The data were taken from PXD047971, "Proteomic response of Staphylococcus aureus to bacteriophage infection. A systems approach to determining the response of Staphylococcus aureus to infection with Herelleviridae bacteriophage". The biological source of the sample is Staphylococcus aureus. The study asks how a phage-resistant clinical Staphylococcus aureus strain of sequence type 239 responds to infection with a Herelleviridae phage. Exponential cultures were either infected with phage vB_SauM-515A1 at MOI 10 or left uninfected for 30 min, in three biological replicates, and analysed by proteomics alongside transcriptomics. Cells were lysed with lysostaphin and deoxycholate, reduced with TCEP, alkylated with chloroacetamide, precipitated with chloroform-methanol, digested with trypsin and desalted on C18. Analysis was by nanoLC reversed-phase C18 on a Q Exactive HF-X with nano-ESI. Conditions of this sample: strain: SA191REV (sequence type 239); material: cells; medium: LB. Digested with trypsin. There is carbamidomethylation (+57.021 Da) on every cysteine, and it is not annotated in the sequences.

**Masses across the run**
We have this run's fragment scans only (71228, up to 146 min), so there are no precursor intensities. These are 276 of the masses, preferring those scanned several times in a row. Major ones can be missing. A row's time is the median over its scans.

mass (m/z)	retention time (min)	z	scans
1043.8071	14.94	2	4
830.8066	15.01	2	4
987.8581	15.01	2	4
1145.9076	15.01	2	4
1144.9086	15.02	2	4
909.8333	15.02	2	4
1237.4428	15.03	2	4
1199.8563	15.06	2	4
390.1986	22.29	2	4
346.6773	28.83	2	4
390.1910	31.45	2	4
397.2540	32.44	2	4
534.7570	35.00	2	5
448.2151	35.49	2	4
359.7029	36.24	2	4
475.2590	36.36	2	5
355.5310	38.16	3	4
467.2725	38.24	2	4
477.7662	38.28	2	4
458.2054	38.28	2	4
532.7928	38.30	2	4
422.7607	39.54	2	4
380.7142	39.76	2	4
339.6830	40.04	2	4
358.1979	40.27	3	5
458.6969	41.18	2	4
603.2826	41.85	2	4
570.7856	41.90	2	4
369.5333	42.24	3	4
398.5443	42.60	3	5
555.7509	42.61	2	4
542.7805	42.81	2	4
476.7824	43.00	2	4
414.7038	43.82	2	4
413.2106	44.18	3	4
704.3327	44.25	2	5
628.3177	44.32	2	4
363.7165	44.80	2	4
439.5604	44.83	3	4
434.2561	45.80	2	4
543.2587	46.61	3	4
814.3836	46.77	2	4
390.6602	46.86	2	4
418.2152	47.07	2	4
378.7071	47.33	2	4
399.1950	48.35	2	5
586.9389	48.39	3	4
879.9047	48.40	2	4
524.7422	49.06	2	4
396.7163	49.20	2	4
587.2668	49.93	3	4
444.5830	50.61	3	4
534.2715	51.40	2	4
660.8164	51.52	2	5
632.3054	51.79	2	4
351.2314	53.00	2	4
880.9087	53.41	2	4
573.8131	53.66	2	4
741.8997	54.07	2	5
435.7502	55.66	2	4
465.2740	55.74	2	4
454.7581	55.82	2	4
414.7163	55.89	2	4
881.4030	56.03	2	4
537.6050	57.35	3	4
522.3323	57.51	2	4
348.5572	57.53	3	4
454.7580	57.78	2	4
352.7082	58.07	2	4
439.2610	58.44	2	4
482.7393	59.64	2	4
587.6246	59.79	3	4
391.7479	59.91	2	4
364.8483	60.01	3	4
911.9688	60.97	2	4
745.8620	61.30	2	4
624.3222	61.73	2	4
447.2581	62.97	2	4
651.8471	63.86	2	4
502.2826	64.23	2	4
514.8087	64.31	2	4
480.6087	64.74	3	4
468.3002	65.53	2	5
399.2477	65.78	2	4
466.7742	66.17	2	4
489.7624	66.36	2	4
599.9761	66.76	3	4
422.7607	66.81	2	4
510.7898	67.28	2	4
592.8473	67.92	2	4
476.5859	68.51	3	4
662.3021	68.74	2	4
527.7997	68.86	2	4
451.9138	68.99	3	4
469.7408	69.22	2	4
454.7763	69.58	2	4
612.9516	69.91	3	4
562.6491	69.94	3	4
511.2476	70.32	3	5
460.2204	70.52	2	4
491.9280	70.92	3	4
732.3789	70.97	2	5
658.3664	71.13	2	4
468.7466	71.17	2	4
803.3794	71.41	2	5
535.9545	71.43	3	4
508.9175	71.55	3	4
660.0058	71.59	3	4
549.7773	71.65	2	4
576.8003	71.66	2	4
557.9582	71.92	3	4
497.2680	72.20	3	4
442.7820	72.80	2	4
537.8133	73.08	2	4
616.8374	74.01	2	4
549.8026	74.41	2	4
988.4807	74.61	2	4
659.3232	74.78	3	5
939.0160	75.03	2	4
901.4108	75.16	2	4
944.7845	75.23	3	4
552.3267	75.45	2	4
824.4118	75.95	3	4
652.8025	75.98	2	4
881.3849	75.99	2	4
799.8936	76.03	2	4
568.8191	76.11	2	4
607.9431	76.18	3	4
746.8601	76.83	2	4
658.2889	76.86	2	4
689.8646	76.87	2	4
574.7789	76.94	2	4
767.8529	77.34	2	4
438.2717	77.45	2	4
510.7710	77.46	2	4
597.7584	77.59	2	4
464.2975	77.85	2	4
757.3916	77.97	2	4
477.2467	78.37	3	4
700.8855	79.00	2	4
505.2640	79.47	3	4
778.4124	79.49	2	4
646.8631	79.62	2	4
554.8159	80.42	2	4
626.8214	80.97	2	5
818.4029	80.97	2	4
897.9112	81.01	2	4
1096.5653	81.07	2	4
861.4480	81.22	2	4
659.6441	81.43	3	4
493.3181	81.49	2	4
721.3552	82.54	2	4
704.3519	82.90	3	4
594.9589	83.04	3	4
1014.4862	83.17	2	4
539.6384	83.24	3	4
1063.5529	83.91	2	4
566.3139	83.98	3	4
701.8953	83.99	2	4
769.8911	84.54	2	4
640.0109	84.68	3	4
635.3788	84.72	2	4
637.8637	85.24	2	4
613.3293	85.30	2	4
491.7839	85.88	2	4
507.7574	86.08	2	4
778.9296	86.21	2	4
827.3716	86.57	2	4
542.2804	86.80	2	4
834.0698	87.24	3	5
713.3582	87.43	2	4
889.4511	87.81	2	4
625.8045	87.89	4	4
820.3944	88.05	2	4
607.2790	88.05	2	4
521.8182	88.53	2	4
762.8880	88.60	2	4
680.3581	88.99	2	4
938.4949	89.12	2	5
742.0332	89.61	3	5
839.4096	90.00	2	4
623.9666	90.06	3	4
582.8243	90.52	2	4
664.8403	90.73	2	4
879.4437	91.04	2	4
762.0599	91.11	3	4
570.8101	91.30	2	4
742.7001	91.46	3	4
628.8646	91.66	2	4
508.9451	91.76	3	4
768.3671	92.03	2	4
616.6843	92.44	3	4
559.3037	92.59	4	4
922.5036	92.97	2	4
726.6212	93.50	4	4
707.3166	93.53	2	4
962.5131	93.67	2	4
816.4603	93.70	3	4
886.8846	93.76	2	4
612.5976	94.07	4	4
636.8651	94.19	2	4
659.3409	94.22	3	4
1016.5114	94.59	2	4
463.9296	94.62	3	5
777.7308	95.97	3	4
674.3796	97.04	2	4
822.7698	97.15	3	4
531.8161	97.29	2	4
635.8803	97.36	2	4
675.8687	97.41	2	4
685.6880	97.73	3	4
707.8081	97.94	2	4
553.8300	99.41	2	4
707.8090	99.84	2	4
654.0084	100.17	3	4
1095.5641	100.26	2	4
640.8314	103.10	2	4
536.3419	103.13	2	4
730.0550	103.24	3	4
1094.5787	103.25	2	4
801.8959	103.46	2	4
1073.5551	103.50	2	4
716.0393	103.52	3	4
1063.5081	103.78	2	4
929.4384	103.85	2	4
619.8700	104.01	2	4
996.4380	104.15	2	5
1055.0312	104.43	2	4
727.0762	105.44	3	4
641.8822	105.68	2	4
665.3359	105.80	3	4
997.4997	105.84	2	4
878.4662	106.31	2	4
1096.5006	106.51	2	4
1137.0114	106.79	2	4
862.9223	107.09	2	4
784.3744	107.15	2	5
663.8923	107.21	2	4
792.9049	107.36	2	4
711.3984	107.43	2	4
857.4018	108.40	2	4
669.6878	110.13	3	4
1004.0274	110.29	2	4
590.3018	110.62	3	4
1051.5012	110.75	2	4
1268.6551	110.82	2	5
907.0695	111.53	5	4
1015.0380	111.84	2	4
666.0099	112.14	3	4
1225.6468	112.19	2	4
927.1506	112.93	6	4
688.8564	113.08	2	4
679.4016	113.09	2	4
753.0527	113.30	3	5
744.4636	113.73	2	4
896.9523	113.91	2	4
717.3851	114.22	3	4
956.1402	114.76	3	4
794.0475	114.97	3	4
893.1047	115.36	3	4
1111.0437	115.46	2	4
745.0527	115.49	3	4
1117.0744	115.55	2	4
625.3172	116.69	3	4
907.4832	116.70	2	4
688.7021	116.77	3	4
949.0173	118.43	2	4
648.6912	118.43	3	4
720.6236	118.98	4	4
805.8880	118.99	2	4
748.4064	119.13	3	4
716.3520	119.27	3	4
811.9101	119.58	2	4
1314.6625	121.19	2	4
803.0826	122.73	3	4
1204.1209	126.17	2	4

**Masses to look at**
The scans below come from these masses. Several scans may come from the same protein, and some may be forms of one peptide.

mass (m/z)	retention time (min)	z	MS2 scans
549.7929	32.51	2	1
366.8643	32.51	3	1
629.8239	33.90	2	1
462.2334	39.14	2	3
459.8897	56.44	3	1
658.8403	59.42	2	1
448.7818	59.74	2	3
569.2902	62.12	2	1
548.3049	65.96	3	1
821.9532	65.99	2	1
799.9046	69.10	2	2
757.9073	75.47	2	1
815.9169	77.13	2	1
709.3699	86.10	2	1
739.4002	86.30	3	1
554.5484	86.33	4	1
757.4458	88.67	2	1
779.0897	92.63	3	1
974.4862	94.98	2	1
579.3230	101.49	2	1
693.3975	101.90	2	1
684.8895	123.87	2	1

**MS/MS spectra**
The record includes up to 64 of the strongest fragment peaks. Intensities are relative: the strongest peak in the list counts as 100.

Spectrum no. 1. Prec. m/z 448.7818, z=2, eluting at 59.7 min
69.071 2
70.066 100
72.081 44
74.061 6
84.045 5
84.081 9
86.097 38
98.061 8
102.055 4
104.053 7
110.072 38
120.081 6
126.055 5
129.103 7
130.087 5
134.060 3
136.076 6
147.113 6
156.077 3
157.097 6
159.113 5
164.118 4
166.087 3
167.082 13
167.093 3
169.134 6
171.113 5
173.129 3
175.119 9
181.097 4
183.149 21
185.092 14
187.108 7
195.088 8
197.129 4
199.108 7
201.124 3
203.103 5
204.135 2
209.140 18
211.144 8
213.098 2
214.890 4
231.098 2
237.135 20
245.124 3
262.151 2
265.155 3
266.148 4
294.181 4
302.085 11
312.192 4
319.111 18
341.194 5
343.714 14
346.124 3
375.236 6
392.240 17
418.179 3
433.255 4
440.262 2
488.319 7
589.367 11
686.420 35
Match: IPPTIISR
Confidence in the match: confident
Competing matches: -
Protein: DNA-directed DNA polymerase (dnaX, A0A641AAS7)
Assignments: 175.12 is y1 | 262.15 is y2 | 375.24 is y3 | 488.32 is y4 | 589.37 is y5 | 686.42 is y6 | 343.71 is y6 2+ | 392.24 is y7 2+ | 211.14 is b2 | 245.12 is y2-NH3 | 183.15 is a2 | 171.11 is internal PT-CO | 173.13 is internal IS-CO | 181.10 is internal PT-H2O | 199.11 is internal PT | 201.12 is internal IS | 294.18 is internal PTI-H2O | 312.19 is internal PTI | 70.07 is immonium P | 74.06 is immonium T | 86.10 is immonium L/I

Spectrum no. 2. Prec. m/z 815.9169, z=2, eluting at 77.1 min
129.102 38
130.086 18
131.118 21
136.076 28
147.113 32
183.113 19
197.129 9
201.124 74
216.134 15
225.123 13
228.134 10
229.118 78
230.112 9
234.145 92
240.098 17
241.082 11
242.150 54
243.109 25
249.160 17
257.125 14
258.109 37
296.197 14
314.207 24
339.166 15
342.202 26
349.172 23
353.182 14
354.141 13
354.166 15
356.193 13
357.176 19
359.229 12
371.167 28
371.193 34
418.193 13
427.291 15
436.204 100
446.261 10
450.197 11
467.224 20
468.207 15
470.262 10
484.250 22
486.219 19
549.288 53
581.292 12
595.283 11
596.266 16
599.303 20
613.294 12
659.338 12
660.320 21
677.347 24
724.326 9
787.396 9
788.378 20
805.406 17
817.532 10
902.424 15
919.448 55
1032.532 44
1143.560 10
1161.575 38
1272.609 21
Match: LDIQELNQQISDSK
Confidence in the match: confident
Competing matches: -
Protein: Lipoprotein (NCTC5664_03454, A0A380E1X5)
Assignments: 147.11 is y1 | 234.15 is y2 | 349.17 is y3 | 436.20 is y4 | 549.29 is y5 | 677.35 is y6 | 805.41 is y7 | 919.45 is y8 | 1032.53 is y9 | 1161.58 is y10 | 581.29 is y10 2+ | 229.12 is b2 | 342.20 is b3 | 470.26 is b4 | 599.30 is b5 | 129.10 is y1-H2O | 130.09 is y1-NH3 | 216.13 is y2-H2O | 418.19 is y4-H2O | 659.34 is y6-H2O | 660.32 is y6-NH3 | 787.40 is y7-H2O | 788.38 is y7-NH3 | 902.42 is y8-NH3 | 1143.56 is y10-H2O | 1272.61 is y11-NH3 | 201.12 is a2 | 314.21 is a3 | 228.13 is internal LN | 230.11 is internal QE-CO | 240.10 is internal QE-H2O | 242.15 is internal IQ | 243.11 is internal NQ | 257.13 is internal QQ | 258.11 is internal QE | 353.18 is internal IQE-H2O | 356.19 is internal LNQ | 357.18 is internal DIQ | 371.17 is internal NQQ | 371.19 is internal IQE | 484.25 is internal LNQQ | 486.22 is internal DIQE

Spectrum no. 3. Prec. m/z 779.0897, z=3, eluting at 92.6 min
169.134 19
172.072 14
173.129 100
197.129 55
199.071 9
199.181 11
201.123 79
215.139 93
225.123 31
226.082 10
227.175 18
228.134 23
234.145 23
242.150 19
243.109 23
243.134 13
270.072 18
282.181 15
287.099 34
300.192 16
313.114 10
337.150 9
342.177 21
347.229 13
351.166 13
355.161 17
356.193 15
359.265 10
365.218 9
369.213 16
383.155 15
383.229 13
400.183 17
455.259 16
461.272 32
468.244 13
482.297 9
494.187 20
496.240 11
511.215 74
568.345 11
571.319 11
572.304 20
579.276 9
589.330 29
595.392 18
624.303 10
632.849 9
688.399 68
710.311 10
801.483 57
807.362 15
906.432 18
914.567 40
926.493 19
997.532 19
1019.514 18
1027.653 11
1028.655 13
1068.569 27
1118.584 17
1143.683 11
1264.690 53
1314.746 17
Match: SLVSLLQNSEPVAASEDHVLVK
Confidence in the match: fairly confident
Competing matches: -
Protein: DNA-directed DNA polymerase (dnaX, A0A641AAS7)
Assignments: 359.27 is y3 | 595.39 is y5 | 926.49 is y8 | 997.53 is y9 | 1068.57 is y10 | 1264.69 is y12 | 632.85 is y12 2+ | 201.12 is b2 | 300.19 is b3 | 282.18 is b3-H2O | 369.21 is b4-H2O | 482.30 is b5-H2O | 173.13 is a2 | 242.15 is internal VAA | 356.19 is internal LQN
Probably mixed in: EIGNDLLIVQNLSK [z=2] - 234.15 is y2 | 243.13 is b2 | 347.23 is y3 | 461.27 is y4 | 589.33 is y5 | 688.40 is y6 | 801.48 is y7 | 914.57 is y8 | 1027.65 is y9

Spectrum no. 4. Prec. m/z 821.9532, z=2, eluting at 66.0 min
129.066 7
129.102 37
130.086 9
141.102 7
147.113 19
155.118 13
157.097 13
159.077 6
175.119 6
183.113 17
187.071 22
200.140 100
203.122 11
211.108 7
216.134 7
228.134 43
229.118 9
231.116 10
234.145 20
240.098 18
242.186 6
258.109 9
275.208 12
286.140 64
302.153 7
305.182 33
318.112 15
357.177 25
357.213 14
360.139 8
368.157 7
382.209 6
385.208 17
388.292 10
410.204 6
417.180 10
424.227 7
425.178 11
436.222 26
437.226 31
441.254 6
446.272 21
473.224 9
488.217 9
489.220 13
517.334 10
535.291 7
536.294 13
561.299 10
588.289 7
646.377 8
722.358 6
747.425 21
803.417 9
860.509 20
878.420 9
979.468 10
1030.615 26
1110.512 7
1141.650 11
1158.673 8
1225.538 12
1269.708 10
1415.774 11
Match: NIEQQGLLTEELKK
Confidence in the match: confident
Competing matches: -
Protein: RNA-binding transcriptional accessory protein (yhgF, A0A0G2LUY7)
Assignments: 147.11 is y1 | 275.21 is y2 | 388.29 is y3 | 517.33 is y4 | 646.38 is y5 | 747.43 is y6 | 860.51 is y7 | 1030.62 is y9 | 1158.67 is y10 | 1415.77 is y12 | 228.13 is b2 | 357.18 is b3 | 129.10 is y1-H2O | 130.09 is y1-NH3 | 1141.65 is y10-NH3 | 1269.71 is y11-NH3 | 211.11 is b2-NH3 | 200.14 is a2 | 360.14 is internal TEE | 473.22 is internal LTEE

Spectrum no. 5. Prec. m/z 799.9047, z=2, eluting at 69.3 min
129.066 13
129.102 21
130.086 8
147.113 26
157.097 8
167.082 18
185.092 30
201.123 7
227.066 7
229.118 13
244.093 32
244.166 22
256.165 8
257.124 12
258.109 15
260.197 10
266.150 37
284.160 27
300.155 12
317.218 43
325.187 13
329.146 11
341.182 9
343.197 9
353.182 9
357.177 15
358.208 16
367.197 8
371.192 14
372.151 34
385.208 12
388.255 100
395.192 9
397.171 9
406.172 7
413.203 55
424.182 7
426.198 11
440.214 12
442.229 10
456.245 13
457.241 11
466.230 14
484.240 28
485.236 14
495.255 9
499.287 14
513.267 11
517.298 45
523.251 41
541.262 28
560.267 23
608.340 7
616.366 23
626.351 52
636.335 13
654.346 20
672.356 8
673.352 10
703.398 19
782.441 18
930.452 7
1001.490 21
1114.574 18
Match: GAQDIIAEQISDNPK
Confidence in the match: confident
Competing matches: -
Protein: RNA-binding transcriptional accessory protein (yhgF, A0A0G2LUY7)
Assignments: 147.11 is y1 | 244.17 is y2 | 358.21 is y3 | 560.27 is y5 | 673.35 is y6 | 930.45 is y8 | 1001.49 is y9 | 1114.57 is y10 | 129.07 is b2 | 257.12 is b3 | 372.15 is b4 | 485.24 is b5 | 129.10 is y1-H2O | 130.09 is y1-NH3 | 341.18 is y3-NH3 | 457.24 is a5

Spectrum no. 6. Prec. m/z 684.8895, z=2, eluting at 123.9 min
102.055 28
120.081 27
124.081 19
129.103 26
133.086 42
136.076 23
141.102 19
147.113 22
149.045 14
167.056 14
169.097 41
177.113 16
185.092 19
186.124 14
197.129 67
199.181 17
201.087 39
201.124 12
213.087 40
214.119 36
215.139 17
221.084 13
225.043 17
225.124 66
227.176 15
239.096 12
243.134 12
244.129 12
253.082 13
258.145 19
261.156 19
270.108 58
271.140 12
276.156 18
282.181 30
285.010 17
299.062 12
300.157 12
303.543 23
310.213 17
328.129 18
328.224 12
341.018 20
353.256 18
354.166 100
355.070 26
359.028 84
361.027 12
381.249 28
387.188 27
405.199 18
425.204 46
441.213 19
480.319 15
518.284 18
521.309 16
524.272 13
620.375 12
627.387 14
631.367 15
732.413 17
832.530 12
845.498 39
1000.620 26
Match: (-17.03)-QIEAVLTLLEEK
Confidence in the match: fairly confident
Competing matches: -
Protein: RNA-binding transcriptional accessory protein (yhgF, A0A0G2LUY7)
Assignments: 147.11 is y1 | 276.16 is y2 | 405.20 is y3 | 518.28 is y4 | 631.37 is y5 | 732.41 is y6 | 845.50 is y7 | 225.12 is b2 | 354.17 is b3 | 425.20 is b4 | 524.27 is b5 | 129.10 is y1-H2O | 258.15 is y2-H2O | 387.19 is y3-H2O | 197.13 is a2 | 300.16 is internal EAV | 310.21 is internal LTL-H2O | 328.22 is internal LTL | 102.06 is immonium E

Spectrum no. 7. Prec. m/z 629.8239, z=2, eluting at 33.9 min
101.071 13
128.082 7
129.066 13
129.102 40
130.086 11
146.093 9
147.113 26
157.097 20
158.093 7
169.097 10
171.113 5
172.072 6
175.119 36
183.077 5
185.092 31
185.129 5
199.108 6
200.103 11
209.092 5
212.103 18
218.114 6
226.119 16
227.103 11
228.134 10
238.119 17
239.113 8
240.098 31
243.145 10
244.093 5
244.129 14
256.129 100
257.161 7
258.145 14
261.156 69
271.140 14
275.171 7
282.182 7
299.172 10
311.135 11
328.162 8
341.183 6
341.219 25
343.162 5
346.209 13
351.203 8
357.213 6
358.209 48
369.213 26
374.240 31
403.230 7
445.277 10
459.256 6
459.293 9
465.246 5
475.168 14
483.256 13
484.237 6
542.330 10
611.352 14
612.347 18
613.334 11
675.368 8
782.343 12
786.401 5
Match: QQAQQTDIAQK
Confidence in the match: confident
Competing matches: -
Protein: DNA-directed DNA polymerase (dnaX, A0A641AAS7)
Assignments: 147.11 is y1 | 275.17 is y2 | 346.21 is y3 | 459.29 is y4 | 675.37 is y6 | 328.16 is b3 | 129.10 is y1-H2O | 130.09 is y1-NH3 | 257.16 is y2-H2O | 258.15 is y2-NH3 | 786.40 is y7-NH3 | 239.11 is b2-H2O | 240.10 is b2-NH3 | 311.14 is b3-NH3 | 782.34 is b7-H2O | 101.07 is a1

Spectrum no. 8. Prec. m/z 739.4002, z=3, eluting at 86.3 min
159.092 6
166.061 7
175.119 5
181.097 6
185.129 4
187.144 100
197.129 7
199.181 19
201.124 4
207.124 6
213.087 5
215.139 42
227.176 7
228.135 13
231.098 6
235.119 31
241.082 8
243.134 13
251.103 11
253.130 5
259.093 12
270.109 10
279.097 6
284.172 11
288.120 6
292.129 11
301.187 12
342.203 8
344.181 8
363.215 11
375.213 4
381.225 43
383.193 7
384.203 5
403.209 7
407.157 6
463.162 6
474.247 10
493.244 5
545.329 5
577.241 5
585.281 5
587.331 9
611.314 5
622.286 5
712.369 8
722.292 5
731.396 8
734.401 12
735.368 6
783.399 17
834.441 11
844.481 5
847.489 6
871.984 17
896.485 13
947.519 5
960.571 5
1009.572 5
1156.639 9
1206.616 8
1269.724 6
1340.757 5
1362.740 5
Match: TLEEPPAHAIFILATTEPHK via the M+1 peak
Confidence in the match: confident
Competing matches: -
Protein: DNA-directed DNA polymerase (dnaX, A0A641AAS7)
Assignments: 284.17 is y2 | 381.23 is y3 | 611.31 is y5 | 712.37 is y6 | 783.40 is y7 | 896.49 is y8 | 1009.57 is y9 | 1156.64 is y10 | 1269.72 is y11 | 1340.76 is y12 | 871.98 is y16 2+ | 215.14 is b2 | 344.18 is b3 | 1206.62 is b11 | 363.22 is y3-H2O | 493.24 is y4-NH3 | 197.13 is b2-H2O | 187.14 is a2 | 185.13 is internal AI | 199.18 is internal IL-CO | 207.12 is internal PH-CO | 213.09 is internal TE-H2O | 227.18 is internal IL | 231.10 is internal TE | 235.12 is internal PH | 241.08 is internal EE-H2O | 243.13 is internal LE | 259.09 is internal EE | 403.21 is internal PPAH | 474.25 is internal PPAHA | 587.33 is internal PPAHAI

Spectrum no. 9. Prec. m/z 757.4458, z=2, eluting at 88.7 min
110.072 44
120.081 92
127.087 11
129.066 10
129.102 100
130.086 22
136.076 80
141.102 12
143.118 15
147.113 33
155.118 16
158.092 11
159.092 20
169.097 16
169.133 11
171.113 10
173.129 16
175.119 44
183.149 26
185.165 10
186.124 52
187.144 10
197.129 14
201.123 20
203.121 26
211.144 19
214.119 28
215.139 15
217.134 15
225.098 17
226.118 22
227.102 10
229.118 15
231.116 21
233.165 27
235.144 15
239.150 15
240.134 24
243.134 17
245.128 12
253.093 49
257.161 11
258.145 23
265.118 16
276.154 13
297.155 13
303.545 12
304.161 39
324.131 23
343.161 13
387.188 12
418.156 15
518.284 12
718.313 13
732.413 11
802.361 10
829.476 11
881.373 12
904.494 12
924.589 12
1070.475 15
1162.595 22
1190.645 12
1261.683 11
Compared with scan 6, the neutral mass is about 145.11 Da heavier. Shared peaks include scan 6's y1, y2, y4 and y6.
Match: KQIEAVLTLLEEK
Confidence in the match: fairly confident
Competing matches: -
Protein: RNA-binding transcriptional accessory protein (yhgF, A0A0G2LUY7)
Assignments: 147.11 is y1 | 276.15 is y2 | 518.28 is y4 | 732.41 is y6 | 257.16 is b2 | 129.10 is y1-H2O | 130.09 is y1-NH3 | 258.15 is y2-H2O | 387.19 is y3-H2O | 239.15 is b2-H2O | 240.13 is b2-NH3

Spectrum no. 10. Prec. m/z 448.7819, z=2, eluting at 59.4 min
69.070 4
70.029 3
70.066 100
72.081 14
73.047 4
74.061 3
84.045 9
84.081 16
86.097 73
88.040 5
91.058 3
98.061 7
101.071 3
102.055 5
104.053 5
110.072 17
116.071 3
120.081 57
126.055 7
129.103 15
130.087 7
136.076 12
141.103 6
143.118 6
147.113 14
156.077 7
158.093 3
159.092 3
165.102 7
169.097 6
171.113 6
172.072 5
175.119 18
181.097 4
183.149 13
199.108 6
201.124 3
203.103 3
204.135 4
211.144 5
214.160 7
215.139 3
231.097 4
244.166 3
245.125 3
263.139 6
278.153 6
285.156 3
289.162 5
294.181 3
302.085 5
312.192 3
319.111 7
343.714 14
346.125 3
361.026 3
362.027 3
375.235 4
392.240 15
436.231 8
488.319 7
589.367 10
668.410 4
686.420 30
Same precursor as scan 1 and at about the same time. Shared peaks include scan 1's b2, y1, y3, y4, y5, y6, y6 2+ and y7 2+.
Match: IPPTIISR
Confidence in the match: confident
Competing matches: -
Protein: DNA-directed DNA polymerase (dnaX, A0A641AAS7)
Assignments: 175.12 is y1 | 375.24 is y3 | 488.32 is y4 | 589.37 is y5 | 686.42 is y6 | 343.71 is y6 2+ | 392.24 is y7 2+ | 211.14 is b2 | 158.09 is y1-NH3 | 245.13 is y2-NH3 | 668.41 is y6-H2O | 183.15 is a2 | 171.11 is internal PT-CO | 181.10 is internal PT-H2O | 199.11 is internal PT | 201.12 is internal IS | 215.14 is internal TI | 294.18 is internal PTI-H2O | 312.19 is internal PTI | 70.07 is immonium P | 74.06 is immonium T | 86.10 is immonium L/I

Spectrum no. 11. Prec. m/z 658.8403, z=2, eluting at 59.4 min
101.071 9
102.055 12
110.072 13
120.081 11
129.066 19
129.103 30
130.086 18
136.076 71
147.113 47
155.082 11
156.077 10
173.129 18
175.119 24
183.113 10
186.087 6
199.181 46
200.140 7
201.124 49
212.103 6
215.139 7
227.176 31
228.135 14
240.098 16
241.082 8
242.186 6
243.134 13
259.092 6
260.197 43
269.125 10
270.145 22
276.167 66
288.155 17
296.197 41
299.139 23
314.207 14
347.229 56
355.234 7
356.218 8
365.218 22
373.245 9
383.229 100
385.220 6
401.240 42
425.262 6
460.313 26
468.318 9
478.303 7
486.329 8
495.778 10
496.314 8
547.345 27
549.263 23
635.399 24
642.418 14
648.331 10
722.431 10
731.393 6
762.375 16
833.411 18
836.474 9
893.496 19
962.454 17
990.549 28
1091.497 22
Match: EQTGGLDEVQIK
Confidence in the match: fairly confident
Competing matches: -
Protein: RNA-binding transcriptional accessory protein (yhgF, A0A0G2LUY7)
Assignments: 147.11 is y1 | 260.20 is y2 | 731.39 is y6 | 129.10 is y1-H2O | 130.09 is y1-NH3 | 242.19 is y2-H2O | 240.10 is b2-H2O | 241.08 is b2-NH3 | 102.06 is a1 | 101.07 is immonium Q
Probably mixed in: ILEEANVSADTR [z=2] - 175.12 is y1 | 227.18 is b2 | 276.17 is y2 | 356.22 is b3 | 549.26 is y5 | 648.33 is y6 | 762.38 is y7 | 833.41 is y8 | 962.45 is y9 | 1091.50 is y10

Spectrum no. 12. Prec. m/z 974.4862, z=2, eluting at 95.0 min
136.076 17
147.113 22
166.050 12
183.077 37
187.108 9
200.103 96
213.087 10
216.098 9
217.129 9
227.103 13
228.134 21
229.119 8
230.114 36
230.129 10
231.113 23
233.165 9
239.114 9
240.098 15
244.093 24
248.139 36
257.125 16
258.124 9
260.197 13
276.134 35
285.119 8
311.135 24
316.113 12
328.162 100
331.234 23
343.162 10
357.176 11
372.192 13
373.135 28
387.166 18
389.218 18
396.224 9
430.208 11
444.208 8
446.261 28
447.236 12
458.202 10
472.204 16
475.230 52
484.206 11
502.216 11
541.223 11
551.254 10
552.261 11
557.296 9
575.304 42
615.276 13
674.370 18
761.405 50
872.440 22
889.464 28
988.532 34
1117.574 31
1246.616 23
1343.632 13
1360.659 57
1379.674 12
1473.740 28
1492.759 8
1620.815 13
Match: AQQFINEEVQSVEDAIK
Confidence in the match: confident
Competing matches: -
Protein: RNA-binding transcriptional accessory protein (yhgF, A0A0G2LUY7)
Assignments: 147.11 is y1 | 260.20 is y2 | 331.23 is y3 | 446.26 is y4 | 575.30 is y5 | 674.37 is y6 | 761.41 is y7 | 889.46 is y8 | 988.53 is y9 | 1117.57 is y10 | 1246.62 is y11 | 1360.66 is y12 | 1473.74 is y13 | 1620.82 is y14 | 200.10 is b2 | 328.16 is b3 | 475.23 is b4 | 557.30 is y5-H2O | 872.44 is y8-NH3 | 1343.63 is y12-NH3 | 183.08 is b2-NH3 | 311.14 is b3-NH3 | 458.20 is b4-NH3 | 447.24 is a4 | 187.11 is internal SV | 216.10 is internal QS | 228.13 is internal IN | 229.12 is internal EV | 244.09 is internal NE | 248.14 is internal QF-CO | 257.13 is internal QQ | 276.13 is internal QF | 316.11 is internal EDA | 357.18 is internal INE | 373.14 is internal NEE | 389.22 is internal QFI | 444.21 is internal EVQS | 472.20 is internal NEEV

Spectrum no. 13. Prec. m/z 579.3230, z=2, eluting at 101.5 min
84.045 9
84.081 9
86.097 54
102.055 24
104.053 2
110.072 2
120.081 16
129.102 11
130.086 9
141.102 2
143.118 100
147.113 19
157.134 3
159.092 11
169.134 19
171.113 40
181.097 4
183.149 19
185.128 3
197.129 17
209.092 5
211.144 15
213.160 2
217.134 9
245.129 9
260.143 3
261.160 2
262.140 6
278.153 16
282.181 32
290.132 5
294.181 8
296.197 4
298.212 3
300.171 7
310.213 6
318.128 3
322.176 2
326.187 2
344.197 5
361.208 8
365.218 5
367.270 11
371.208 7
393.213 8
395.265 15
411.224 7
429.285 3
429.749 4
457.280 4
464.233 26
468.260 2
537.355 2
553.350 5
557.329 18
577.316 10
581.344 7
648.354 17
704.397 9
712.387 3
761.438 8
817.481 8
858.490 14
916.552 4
Match: GLEPLAIWMK
Confidence in the match: confident
Competing matches: -
Protein: RNA-binding transcriptional accessory protein (yhgF, A0A0G2LUY7)
Assignments: 147.11 is y1 | 278.15 is y2 | 464.23 is y3 | 577.32 is y4 | 648.35 is y5 | 761.44 is y6 | 858.49 is y7 | 429.75 is y7 2+ | 171.11 is b2 | 129.10 is y1-H2O | 130.09 is y1-NH3 | 260.14 is y2-H2O | 143.12 is a2 | 157.13 is internal LA-CO | 183.15 is internal PL-CO | 185.13 is internal LA | 211.14 is internal PL | 282.18 is internal PLA | 290.13 is internal WM-CO | 298.21 is internal LAI | 300.17 is internal IW | 318.13 is internal WM | 371.21 is internal AIW | 395.27 is internal PLAI | 411.22 is internal EPLA | 581.34 is internal PLAIW | 712.39 is internal PLAIWM | 84.05 is immonium E-H2O | 84.08 is immonium K-NH3 | 86.10 is immonium L/I | 102.06 is immonium E | 104.05 is immonium M | 159.09 is immonium W

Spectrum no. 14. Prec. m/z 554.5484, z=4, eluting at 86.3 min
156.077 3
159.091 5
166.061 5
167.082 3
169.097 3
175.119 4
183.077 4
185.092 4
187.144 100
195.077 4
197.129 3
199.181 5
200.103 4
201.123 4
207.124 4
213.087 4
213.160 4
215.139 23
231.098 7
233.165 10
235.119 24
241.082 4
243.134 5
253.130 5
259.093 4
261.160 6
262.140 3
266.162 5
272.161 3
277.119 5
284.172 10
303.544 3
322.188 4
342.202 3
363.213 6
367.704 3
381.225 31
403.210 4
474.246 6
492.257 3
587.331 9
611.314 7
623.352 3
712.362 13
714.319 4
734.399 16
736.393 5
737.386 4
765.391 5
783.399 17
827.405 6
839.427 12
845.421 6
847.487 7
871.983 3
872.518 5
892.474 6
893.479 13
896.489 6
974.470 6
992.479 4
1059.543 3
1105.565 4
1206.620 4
Match: TLEEPPAHAIFILATTEPHK
Confidence in the match: confident
Competing matches: -
Protein: DNA-directed DNA polymerase (dnaX, A0A641AAS7)
Assignments: 284.17 is y2 | 381.23 is y3 | 611.31 is y5 | 712.36 is y6 | 783.40 is y7 | 896.49 is y8 | 871.98 is y16 2+ | 215.14 is b2 | 1059.54 is b10 | 1206.62 is b11 | 266.16 is y2-H2O | 363.21 is y3-H2O | 492.26 is y4-H2O | 765.39 is y7-H2O | 197.13 is b2-H2O | 187.14 is a2 | 169.10 is internal PA | 207.12 is internal PH-CO | 213.09 is internal TE-H2O | 231.10 is internal TE | 233.17 is internal IF-CO | 235.12 is internal PH | 241.08 is internal EE-H2O | 243.13 is internal LE | 259.09 is internal EE | 261.16 is internal IF | 322.19 is internal HAI | 403.21 is internal PPAH | 474.25 is internal PPAHA | 587.33 is internal PPAHAI

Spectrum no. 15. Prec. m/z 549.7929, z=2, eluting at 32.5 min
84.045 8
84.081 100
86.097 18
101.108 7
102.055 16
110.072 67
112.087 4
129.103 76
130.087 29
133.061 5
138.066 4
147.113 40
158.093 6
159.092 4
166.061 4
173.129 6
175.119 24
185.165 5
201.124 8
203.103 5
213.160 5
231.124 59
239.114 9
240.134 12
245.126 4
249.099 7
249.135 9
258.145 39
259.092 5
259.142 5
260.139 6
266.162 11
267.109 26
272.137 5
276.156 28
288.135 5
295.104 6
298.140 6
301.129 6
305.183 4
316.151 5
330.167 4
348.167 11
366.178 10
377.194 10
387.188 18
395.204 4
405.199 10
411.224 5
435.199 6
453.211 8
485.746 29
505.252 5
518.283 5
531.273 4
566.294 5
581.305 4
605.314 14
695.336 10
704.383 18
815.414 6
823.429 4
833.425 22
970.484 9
Match: KHEVSIEEK
Confidence in the match: confident
Competing matches: -
Protein: RNA-binding transcriptional accessory protein (yhgF, A0A0G2LUY7)
Assignments: 147.11 is y1 | 276.16 is y2 | 405.20 is y3 | 518.28 is y4 | 605.31 is y5 | 704.38 is y6 | 833.43 is y7 | 970.48 is y8 | 485.75 is y8 2+ | 266.16 is b2 | 395.20 is b3 | 581.31 is b5 | 823.43 is b7 | 129.10 is y1-H2O | 130.09 is y1-NH3 | 258.15 is y2-H2O | 387.19 is y3-H2O | 815.41 is y7-H2O | 249.14 is b2-NH3 | 377.19 is b3-H2O | 101.11 is a1 | 173.13 is internal SI-CO | 201.12 is internal SI | 239.11 is internal HE-CO | 249.10 is internal HE-H2O | 259.09 is internal EE | 267.11 is internal HE | 298.14 is internal EVS-H2O | 316.15 is internal EVS | 330.17 is internal SIE | 348.17 is internal HEV-H2O | 366.18 is internal HEV | 453.21 is internal HEVS | 84.05 is immonium E-H2O | 84.08 is immonium K-NH3 | 86.10 is immonium L/I | 102.06 is immonium E | 110.07 is immonium H

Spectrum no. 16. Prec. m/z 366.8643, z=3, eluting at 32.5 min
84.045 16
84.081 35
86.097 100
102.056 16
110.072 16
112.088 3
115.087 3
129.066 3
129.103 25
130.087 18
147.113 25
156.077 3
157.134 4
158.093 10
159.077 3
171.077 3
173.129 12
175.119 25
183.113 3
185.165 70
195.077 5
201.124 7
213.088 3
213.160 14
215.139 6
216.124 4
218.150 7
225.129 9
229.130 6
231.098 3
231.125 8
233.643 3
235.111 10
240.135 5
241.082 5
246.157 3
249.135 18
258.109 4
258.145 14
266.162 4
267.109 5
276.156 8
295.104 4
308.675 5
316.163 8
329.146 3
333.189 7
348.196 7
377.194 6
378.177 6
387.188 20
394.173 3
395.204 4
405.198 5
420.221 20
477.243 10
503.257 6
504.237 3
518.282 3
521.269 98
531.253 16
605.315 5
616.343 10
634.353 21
The same neutral mass as scan 15, in a different charge state and at about the same time. The peaks in common include scan 15's b2, b3, y1, y2, y3, y4 and y5.
Match: KHEVSIEEK
Confidence in the match: confident
Competing matches: -
Protein: RNA-binding transcriptional accessory protein (yhgF, A0A0G2LUY7)
Assignments: 147.11 is y1 | 276.16 is y2 | 405.20 is y3 | 518.28 is y4 | 605.32 is y5 | 266.16 is b2 | 395.20 is b3 | 129.10 is y1-H2O | 130.09 is y1-NH3 | 258.15 is y2-H2O | 387.19 is y3-H2O | 249.14 is b2-NH3 | 377.19 is b3-H2O | 378.18 is b3-NH3 | 477.24 is b4-NH3 | 84.05 is immonium E-H2O | 84.08 is immonium K-NH3 | 86.10 is immonium L/I | 102.06 is immonium E | 110.07 is immonium H

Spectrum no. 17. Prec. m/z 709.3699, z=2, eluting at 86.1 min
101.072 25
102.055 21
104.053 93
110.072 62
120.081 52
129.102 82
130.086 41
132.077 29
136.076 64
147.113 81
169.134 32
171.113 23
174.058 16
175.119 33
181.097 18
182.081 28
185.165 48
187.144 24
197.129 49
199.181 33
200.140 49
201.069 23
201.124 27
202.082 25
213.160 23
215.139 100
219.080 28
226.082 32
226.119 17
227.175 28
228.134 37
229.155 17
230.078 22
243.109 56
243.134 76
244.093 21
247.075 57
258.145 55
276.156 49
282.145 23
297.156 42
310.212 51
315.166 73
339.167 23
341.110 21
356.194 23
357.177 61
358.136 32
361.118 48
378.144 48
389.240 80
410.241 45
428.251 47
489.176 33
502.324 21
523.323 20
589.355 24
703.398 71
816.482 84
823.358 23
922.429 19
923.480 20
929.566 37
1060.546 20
Match: MDNQLINSIIEK
Confidence in the match: confident
Competing matches: -
Protein: RNA-binding transcriptional accessory protein (yhgF, A0A0G2LUY7)
Assignments: 147.11 is y1 | 276.16 is y2 | 389.24 is y3 | 502.32 is y4 | 589.36 is y5 | 703.40 is y6 | 816.48 is y7 | 929.57 is y8 | 247.08 is b2 | 361.12 is b3 | 489.18 is b4 | 129.10 is y1-H2O | 130.09 is y1-NH3 | 258.15 is y2-H2O | 219.08 is a2 | 297.16 is internal INS-H2O | 315.17 is internal INS | 356.19 is internal NQL | 358.14 is internal DNQ | 428.25 is internal LINS | 101.07 is immonium Q | 102.06 is immonium E | 104.05 is immonium M

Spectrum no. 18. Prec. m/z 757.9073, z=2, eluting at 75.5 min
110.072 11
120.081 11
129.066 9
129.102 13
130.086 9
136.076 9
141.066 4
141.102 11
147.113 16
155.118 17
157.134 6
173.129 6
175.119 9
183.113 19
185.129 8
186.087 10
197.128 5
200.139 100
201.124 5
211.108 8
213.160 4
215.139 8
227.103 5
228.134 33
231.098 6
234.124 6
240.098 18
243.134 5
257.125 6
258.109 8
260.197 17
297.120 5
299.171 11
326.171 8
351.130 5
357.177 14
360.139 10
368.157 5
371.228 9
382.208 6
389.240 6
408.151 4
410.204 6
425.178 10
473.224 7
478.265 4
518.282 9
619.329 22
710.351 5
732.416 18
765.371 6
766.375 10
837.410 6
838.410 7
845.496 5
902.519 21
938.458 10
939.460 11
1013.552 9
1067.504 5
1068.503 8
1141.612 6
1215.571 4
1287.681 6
Relative to scan 4, this peptide measures about 128.09 Da lighter. Recurring here: that scan's b2, b3 and y1. Shifted by that mass: that scan's y3 to 260.20 (y2 here), y4 to 389.24 (y3 here), y5 to 518.28 (y4 here), y6 to 619.33 (y5 here), y7 to 732.42 (y6 here).
Match: NIEQQGLLTEELK
Confidence in the match: confident
Competing matches: -
Protein: RNA-binding transcriptional accessory protein (yhgF, A0A0G2LUY7)
Assignments: 147.11 is y1 | 260.20 is y2 | 389.24 is y3 | 518.28 is y4 | 619.33 is y5 | 732.42 is y6 | 845.50 is y7 | 902.52 is y8 | 1287.68 is y11 | 228.13 is b2 | 357.18 is b3 | 129.10 is y1-H2O | 130.09 is y1-NH3 | 371.23 is y3-H2O | 1013.55 is y9-NH3 | 1141.61 is y10-NH3 | 211.11 is b2-NH3 | 766.38 is b7-NH3 | 200.14 is a2 | 186.09 is internal QG | 197.13 is internal LT-H2O | 215.14 is internal LT | 231.10 is internal TE | 240.10 is internal EQ-H2O | 243.13 is internal IE | 257.13 is internal QQ | 258.11 is internal EQ | 299.17 is internal QGL | 360.14 is internal TEE | 473.22 is internal LTEE

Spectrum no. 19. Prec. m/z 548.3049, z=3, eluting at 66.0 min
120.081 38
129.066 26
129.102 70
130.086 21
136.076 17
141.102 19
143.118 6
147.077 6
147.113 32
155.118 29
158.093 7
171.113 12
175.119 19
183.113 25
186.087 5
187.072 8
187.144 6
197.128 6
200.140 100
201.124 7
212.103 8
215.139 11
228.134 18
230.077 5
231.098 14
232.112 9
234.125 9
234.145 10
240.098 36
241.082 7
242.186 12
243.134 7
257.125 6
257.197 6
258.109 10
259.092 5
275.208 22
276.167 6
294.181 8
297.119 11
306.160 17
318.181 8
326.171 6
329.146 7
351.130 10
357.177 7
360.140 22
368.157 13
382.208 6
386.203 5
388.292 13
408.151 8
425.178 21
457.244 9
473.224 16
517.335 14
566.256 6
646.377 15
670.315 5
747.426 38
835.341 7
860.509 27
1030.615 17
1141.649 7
The same neutral mass as scan 4, in a different charge state and at about the same time. Recurring here: scan 4's y1, y2, y3, y4, y5, y6, y7 and y9.
Match: NIEQQGLLTEELKK
Confidence in the match: confident
Competing matches: -
Protein: RNA-binding transcriptional accessory protein (yhgF, A0A0G2LUY7)
Assignments: 147.11 is y1 | 275.21 is y2 | 388.29 is y3 | 517.34 is y4 | 646.38 is y5 | 747.43 is y6 | 860.51 is y7 | 1030.62 is y9 | 228.13 is b2 | 357.18 is b3 | 670.32 is b6 | 129.10 is y1-H2O | 130.09 is y1-NH3 | 257.20 is y2-H2O | 1141.65 is y10-NH3 | 200.14 is a2 | 360.14 is internal TEE | 473.22 is internal LTEE

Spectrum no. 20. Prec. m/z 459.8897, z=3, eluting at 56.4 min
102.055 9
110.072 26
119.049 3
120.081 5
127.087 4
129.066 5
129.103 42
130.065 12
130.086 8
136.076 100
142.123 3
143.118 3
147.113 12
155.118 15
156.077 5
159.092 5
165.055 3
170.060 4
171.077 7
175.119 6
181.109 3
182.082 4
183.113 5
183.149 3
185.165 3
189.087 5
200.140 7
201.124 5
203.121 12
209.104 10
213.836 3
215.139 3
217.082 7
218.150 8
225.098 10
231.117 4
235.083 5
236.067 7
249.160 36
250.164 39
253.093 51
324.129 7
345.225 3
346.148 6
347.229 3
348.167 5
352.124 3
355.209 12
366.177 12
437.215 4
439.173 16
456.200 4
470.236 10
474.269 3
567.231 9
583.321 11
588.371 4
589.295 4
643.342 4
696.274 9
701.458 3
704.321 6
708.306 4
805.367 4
Match: DHWQEVIDHAK
Confidence in the match: confident
Competing matches: -
Protein: DNA-directed DNA polymerase (dnaX, A0A641AAS7)
Assignments: 147.11 is y1 | 218.15 is y2 | 355.21 is y3 | 470.24 is y4 | 583.32 is y5 | 253.09 is b2 | 439.17 is b3 | 567.23 is b4 | 696.27 is b5 | 129.10 is y1-H2O | 130.09 is y1-NH3 | 200.14 is y2-H2O | 201.12 is y2-NH3 | 235.08 is b2-H2O | 225.10 is a2 | 324.13 is internal DHA | 366.18 is internal IDH | 437.22 is internal IDHA | 102.06 is immonium E | 110.07 is immonium H | 159.09 is immonium W

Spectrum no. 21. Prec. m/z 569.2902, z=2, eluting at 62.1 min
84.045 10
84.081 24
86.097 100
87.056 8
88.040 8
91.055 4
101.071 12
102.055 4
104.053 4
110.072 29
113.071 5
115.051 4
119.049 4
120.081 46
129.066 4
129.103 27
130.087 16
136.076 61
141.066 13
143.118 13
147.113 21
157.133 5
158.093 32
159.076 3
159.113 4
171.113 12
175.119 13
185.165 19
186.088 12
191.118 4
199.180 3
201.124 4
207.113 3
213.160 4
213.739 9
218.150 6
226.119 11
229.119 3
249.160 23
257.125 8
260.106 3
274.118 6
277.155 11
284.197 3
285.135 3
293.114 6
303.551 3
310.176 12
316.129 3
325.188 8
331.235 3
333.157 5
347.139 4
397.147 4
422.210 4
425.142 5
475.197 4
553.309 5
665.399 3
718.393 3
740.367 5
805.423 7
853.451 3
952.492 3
Match: NAFSMQQIAK
Confidence in the match: confident
Competing matches: -
Protein: DNA-directed DNA polymerase (dnaX, A0A641AAS7)
Assignments: 147.11 is y1 | 218.15 is y2 | 331.24 is y3 | 718.39 is y6 | 805.42 is y7 | 952.49 is y8 | 186.09 is b2 | 333.16 is b3 | 129.10 is y1-H2O | 130.09 is y1-NH3 | 201.12 is y2-NH3 | 316.13 is b3-NH3 | 87.06 is a1 | 158.09 is a2 | 347.14 is internal SMQ | 475.20 is internal SMQQ | 84.05 is immonium Q-NH3 | 84.08 is immonium K-NH3 | 86.10 is immonium L/I | 101.07 is immonium Q | 104.05 is immonium M | 120.08 is immonium F

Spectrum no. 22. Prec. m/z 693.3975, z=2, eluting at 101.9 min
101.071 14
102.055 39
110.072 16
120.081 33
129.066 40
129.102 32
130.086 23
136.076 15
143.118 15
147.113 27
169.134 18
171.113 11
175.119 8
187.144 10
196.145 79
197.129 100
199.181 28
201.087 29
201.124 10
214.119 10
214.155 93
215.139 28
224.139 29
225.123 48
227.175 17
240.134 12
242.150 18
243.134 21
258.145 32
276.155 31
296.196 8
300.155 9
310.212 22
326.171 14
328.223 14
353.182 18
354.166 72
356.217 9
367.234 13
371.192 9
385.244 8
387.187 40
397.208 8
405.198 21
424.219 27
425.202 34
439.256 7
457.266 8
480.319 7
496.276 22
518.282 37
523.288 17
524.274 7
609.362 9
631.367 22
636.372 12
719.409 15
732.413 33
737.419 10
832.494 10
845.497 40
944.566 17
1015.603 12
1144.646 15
Compared with scan 6, the neutral mass is about 17.02 Da heavier. Recurring here: scan 6's y1, y2, y3, y4, y5, y6 and y7. Moved by the same mass: scan 6's b3 to 371.19.
Match: QIEAVLTLLEEK
Confidence in the match: confident
Competing matches: -
Protein: RNA-binding transcriptional accessory protein (yhgF, A0A0G2LUY7)
Assignments: 147.11 is y1 | 276.16 is y2 | 405.20 is y3 | 518.28 is y4 | 631.37 is y5 | 732.41 is y6 | 845.50 is y7 | 944.57 is y8 | 1015.60 is y9 | 1144.65 is y10 | 242.15 is b2 | 371.19 is b3 | 129.10 is y1-H2O | 130.09 is y1-NH3 | 258.15 is y2-H2O | 387.19 is y3-H2O | 224.14 is b2-H2O | 225.12 is b2-NH3 | 353.18 is b3-H2O | 354.17 is b3-NH3 | 424.22 is b4-H2O | 425.20 is b4-NH3 | 523.29 is b5-H2O | 524.27 is b5-NH3 | 636.37 is b6-H2O | 737.42 is b7-H2O | 101.07 is a1 | 214.16 is a2 | 143.12 is internal AV-CO | 171.11 is internal AV | 187.14 is internal LT-CO | 197.13 is internal LT-H2O | 199.18 is internal LL-CO | 201.09 is internal EA | 215.14 is internal LT | 227.18 is internal LL | 243.13 is internal IE | 300.16 is internal EAV | 310.21 is internal LTL-H2O | 328.22 is internal LTL | 356.22 is internal LLE | 385.24 is internal AVLT | 457.27 is internal TLLE | 102.06 is immonium E

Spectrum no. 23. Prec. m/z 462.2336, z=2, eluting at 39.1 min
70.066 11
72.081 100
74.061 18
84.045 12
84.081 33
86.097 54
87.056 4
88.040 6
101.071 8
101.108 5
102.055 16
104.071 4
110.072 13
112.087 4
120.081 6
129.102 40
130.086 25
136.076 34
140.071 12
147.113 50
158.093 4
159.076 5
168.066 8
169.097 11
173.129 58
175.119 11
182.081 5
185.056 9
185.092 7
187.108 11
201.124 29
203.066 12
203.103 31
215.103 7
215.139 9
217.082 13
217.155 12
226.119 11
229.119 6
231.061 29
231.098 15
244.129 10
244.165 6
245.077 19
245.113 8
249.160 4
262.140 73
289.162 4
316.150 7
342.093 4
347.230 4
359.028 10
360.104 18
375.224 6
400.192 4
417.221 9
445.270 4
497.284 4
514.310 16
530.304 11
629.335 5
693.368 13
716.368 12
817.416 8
Match: TEYLQNR
Confidence in the match: confident
Competing matches: -
Protein: DNA-directed DNA polymerase (dnaX, A0A641AAS7)
Assignments: 175.12 is y1 | 289.16 is y2 | 417.22 is y3 | 530.30 is y4 | 693.37 is y5 | 231.10 is b2 | 158.09 is y1-NH3 | 400.19 is y3-NH3 | 74.06 is a1 | 203.10 is a2 | 84.05 is immonium E-H2O | 86.10 is immonium L/I | 87.06 is immonium N | 101.07 is immonium Q | 102.06 is immonium E | 112.09 is immonium R-NH3 | 136.08 is immonium Y

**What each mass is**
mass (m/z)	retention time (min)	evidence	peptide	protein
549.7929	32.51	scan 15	KHEVSIEEK	yhgF
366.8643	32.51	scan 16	KHEVSIEEK	yhgF
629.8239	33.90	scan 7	QQAQQTDIAQK	dnaX
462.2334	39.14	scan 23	TEYLQNR	dnaX
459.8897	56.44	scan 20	DHWQEVIDHAK	dnaX
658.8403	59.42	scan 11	EQTGGLDEVQIK	yhgF
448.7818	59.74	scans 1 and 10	IPPTIISR	dnaX
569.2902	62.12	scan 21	NAFSMQQIAK	dnaX
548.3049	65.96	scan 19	NIEQQGLLTEELKK	yhgF
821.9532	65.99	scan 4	NIEQQGLLTEELKK	yhgF
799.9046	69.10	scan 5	GAQDIIAEQISDNPK	yhgF
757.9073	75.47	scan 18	NIEQQGLLTEELK	yhgF
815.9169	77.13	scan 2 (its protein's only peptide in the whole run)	LDIQELNQQISDSK	Lipoprotein (A0A380E1X5) (rests on one peptide)
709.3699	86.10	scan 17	MDNQLINSIIEK	yhgF
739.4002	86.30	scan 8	TLEEPPAHAIFILATTEPHK via the M+1 peak	dnaX
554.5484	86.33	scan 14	TLEEPPAHAIFILATTEPHK	dnaX
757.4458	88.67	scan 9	KQIEAVLTLLEEK	yhgF
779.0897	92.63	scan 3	SLVSLLQNSEPVAASEDHVLVK	dnaX
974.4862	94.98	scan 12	AQQFINEEVQSVEDAIK	yhgF
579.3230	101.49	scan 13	GLEPLAIWMK	yhgF
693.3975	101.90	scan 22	QIEAVLTLLEEK	yhgF
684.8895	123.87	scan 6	(-17.03)-QIEAVLTLLEEK	yhgF

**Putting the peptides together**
- Scans 1, 3, 7, 8, 10, 14, 20, 21 and 23: 7 peptides of DNA-directed DNA polymerase (dnaX, A0A641AAS7). These scans cover residues 142-169, 415-424, 439-449, 455-476, 523-529 and 539-549 of its 565 residues.
- Scans 4, 5, 6, 9, 11, 12, 13, 15, 16, 17, 18, 19 and 22: 10 peptides of RNA-binding transcriptional accessory protein (yhgF, A0A0G2LUY7). These scans cover residues 1-12, 18-30, 42-53, 75-88, 121-130 and 133-173 of its 716 residues.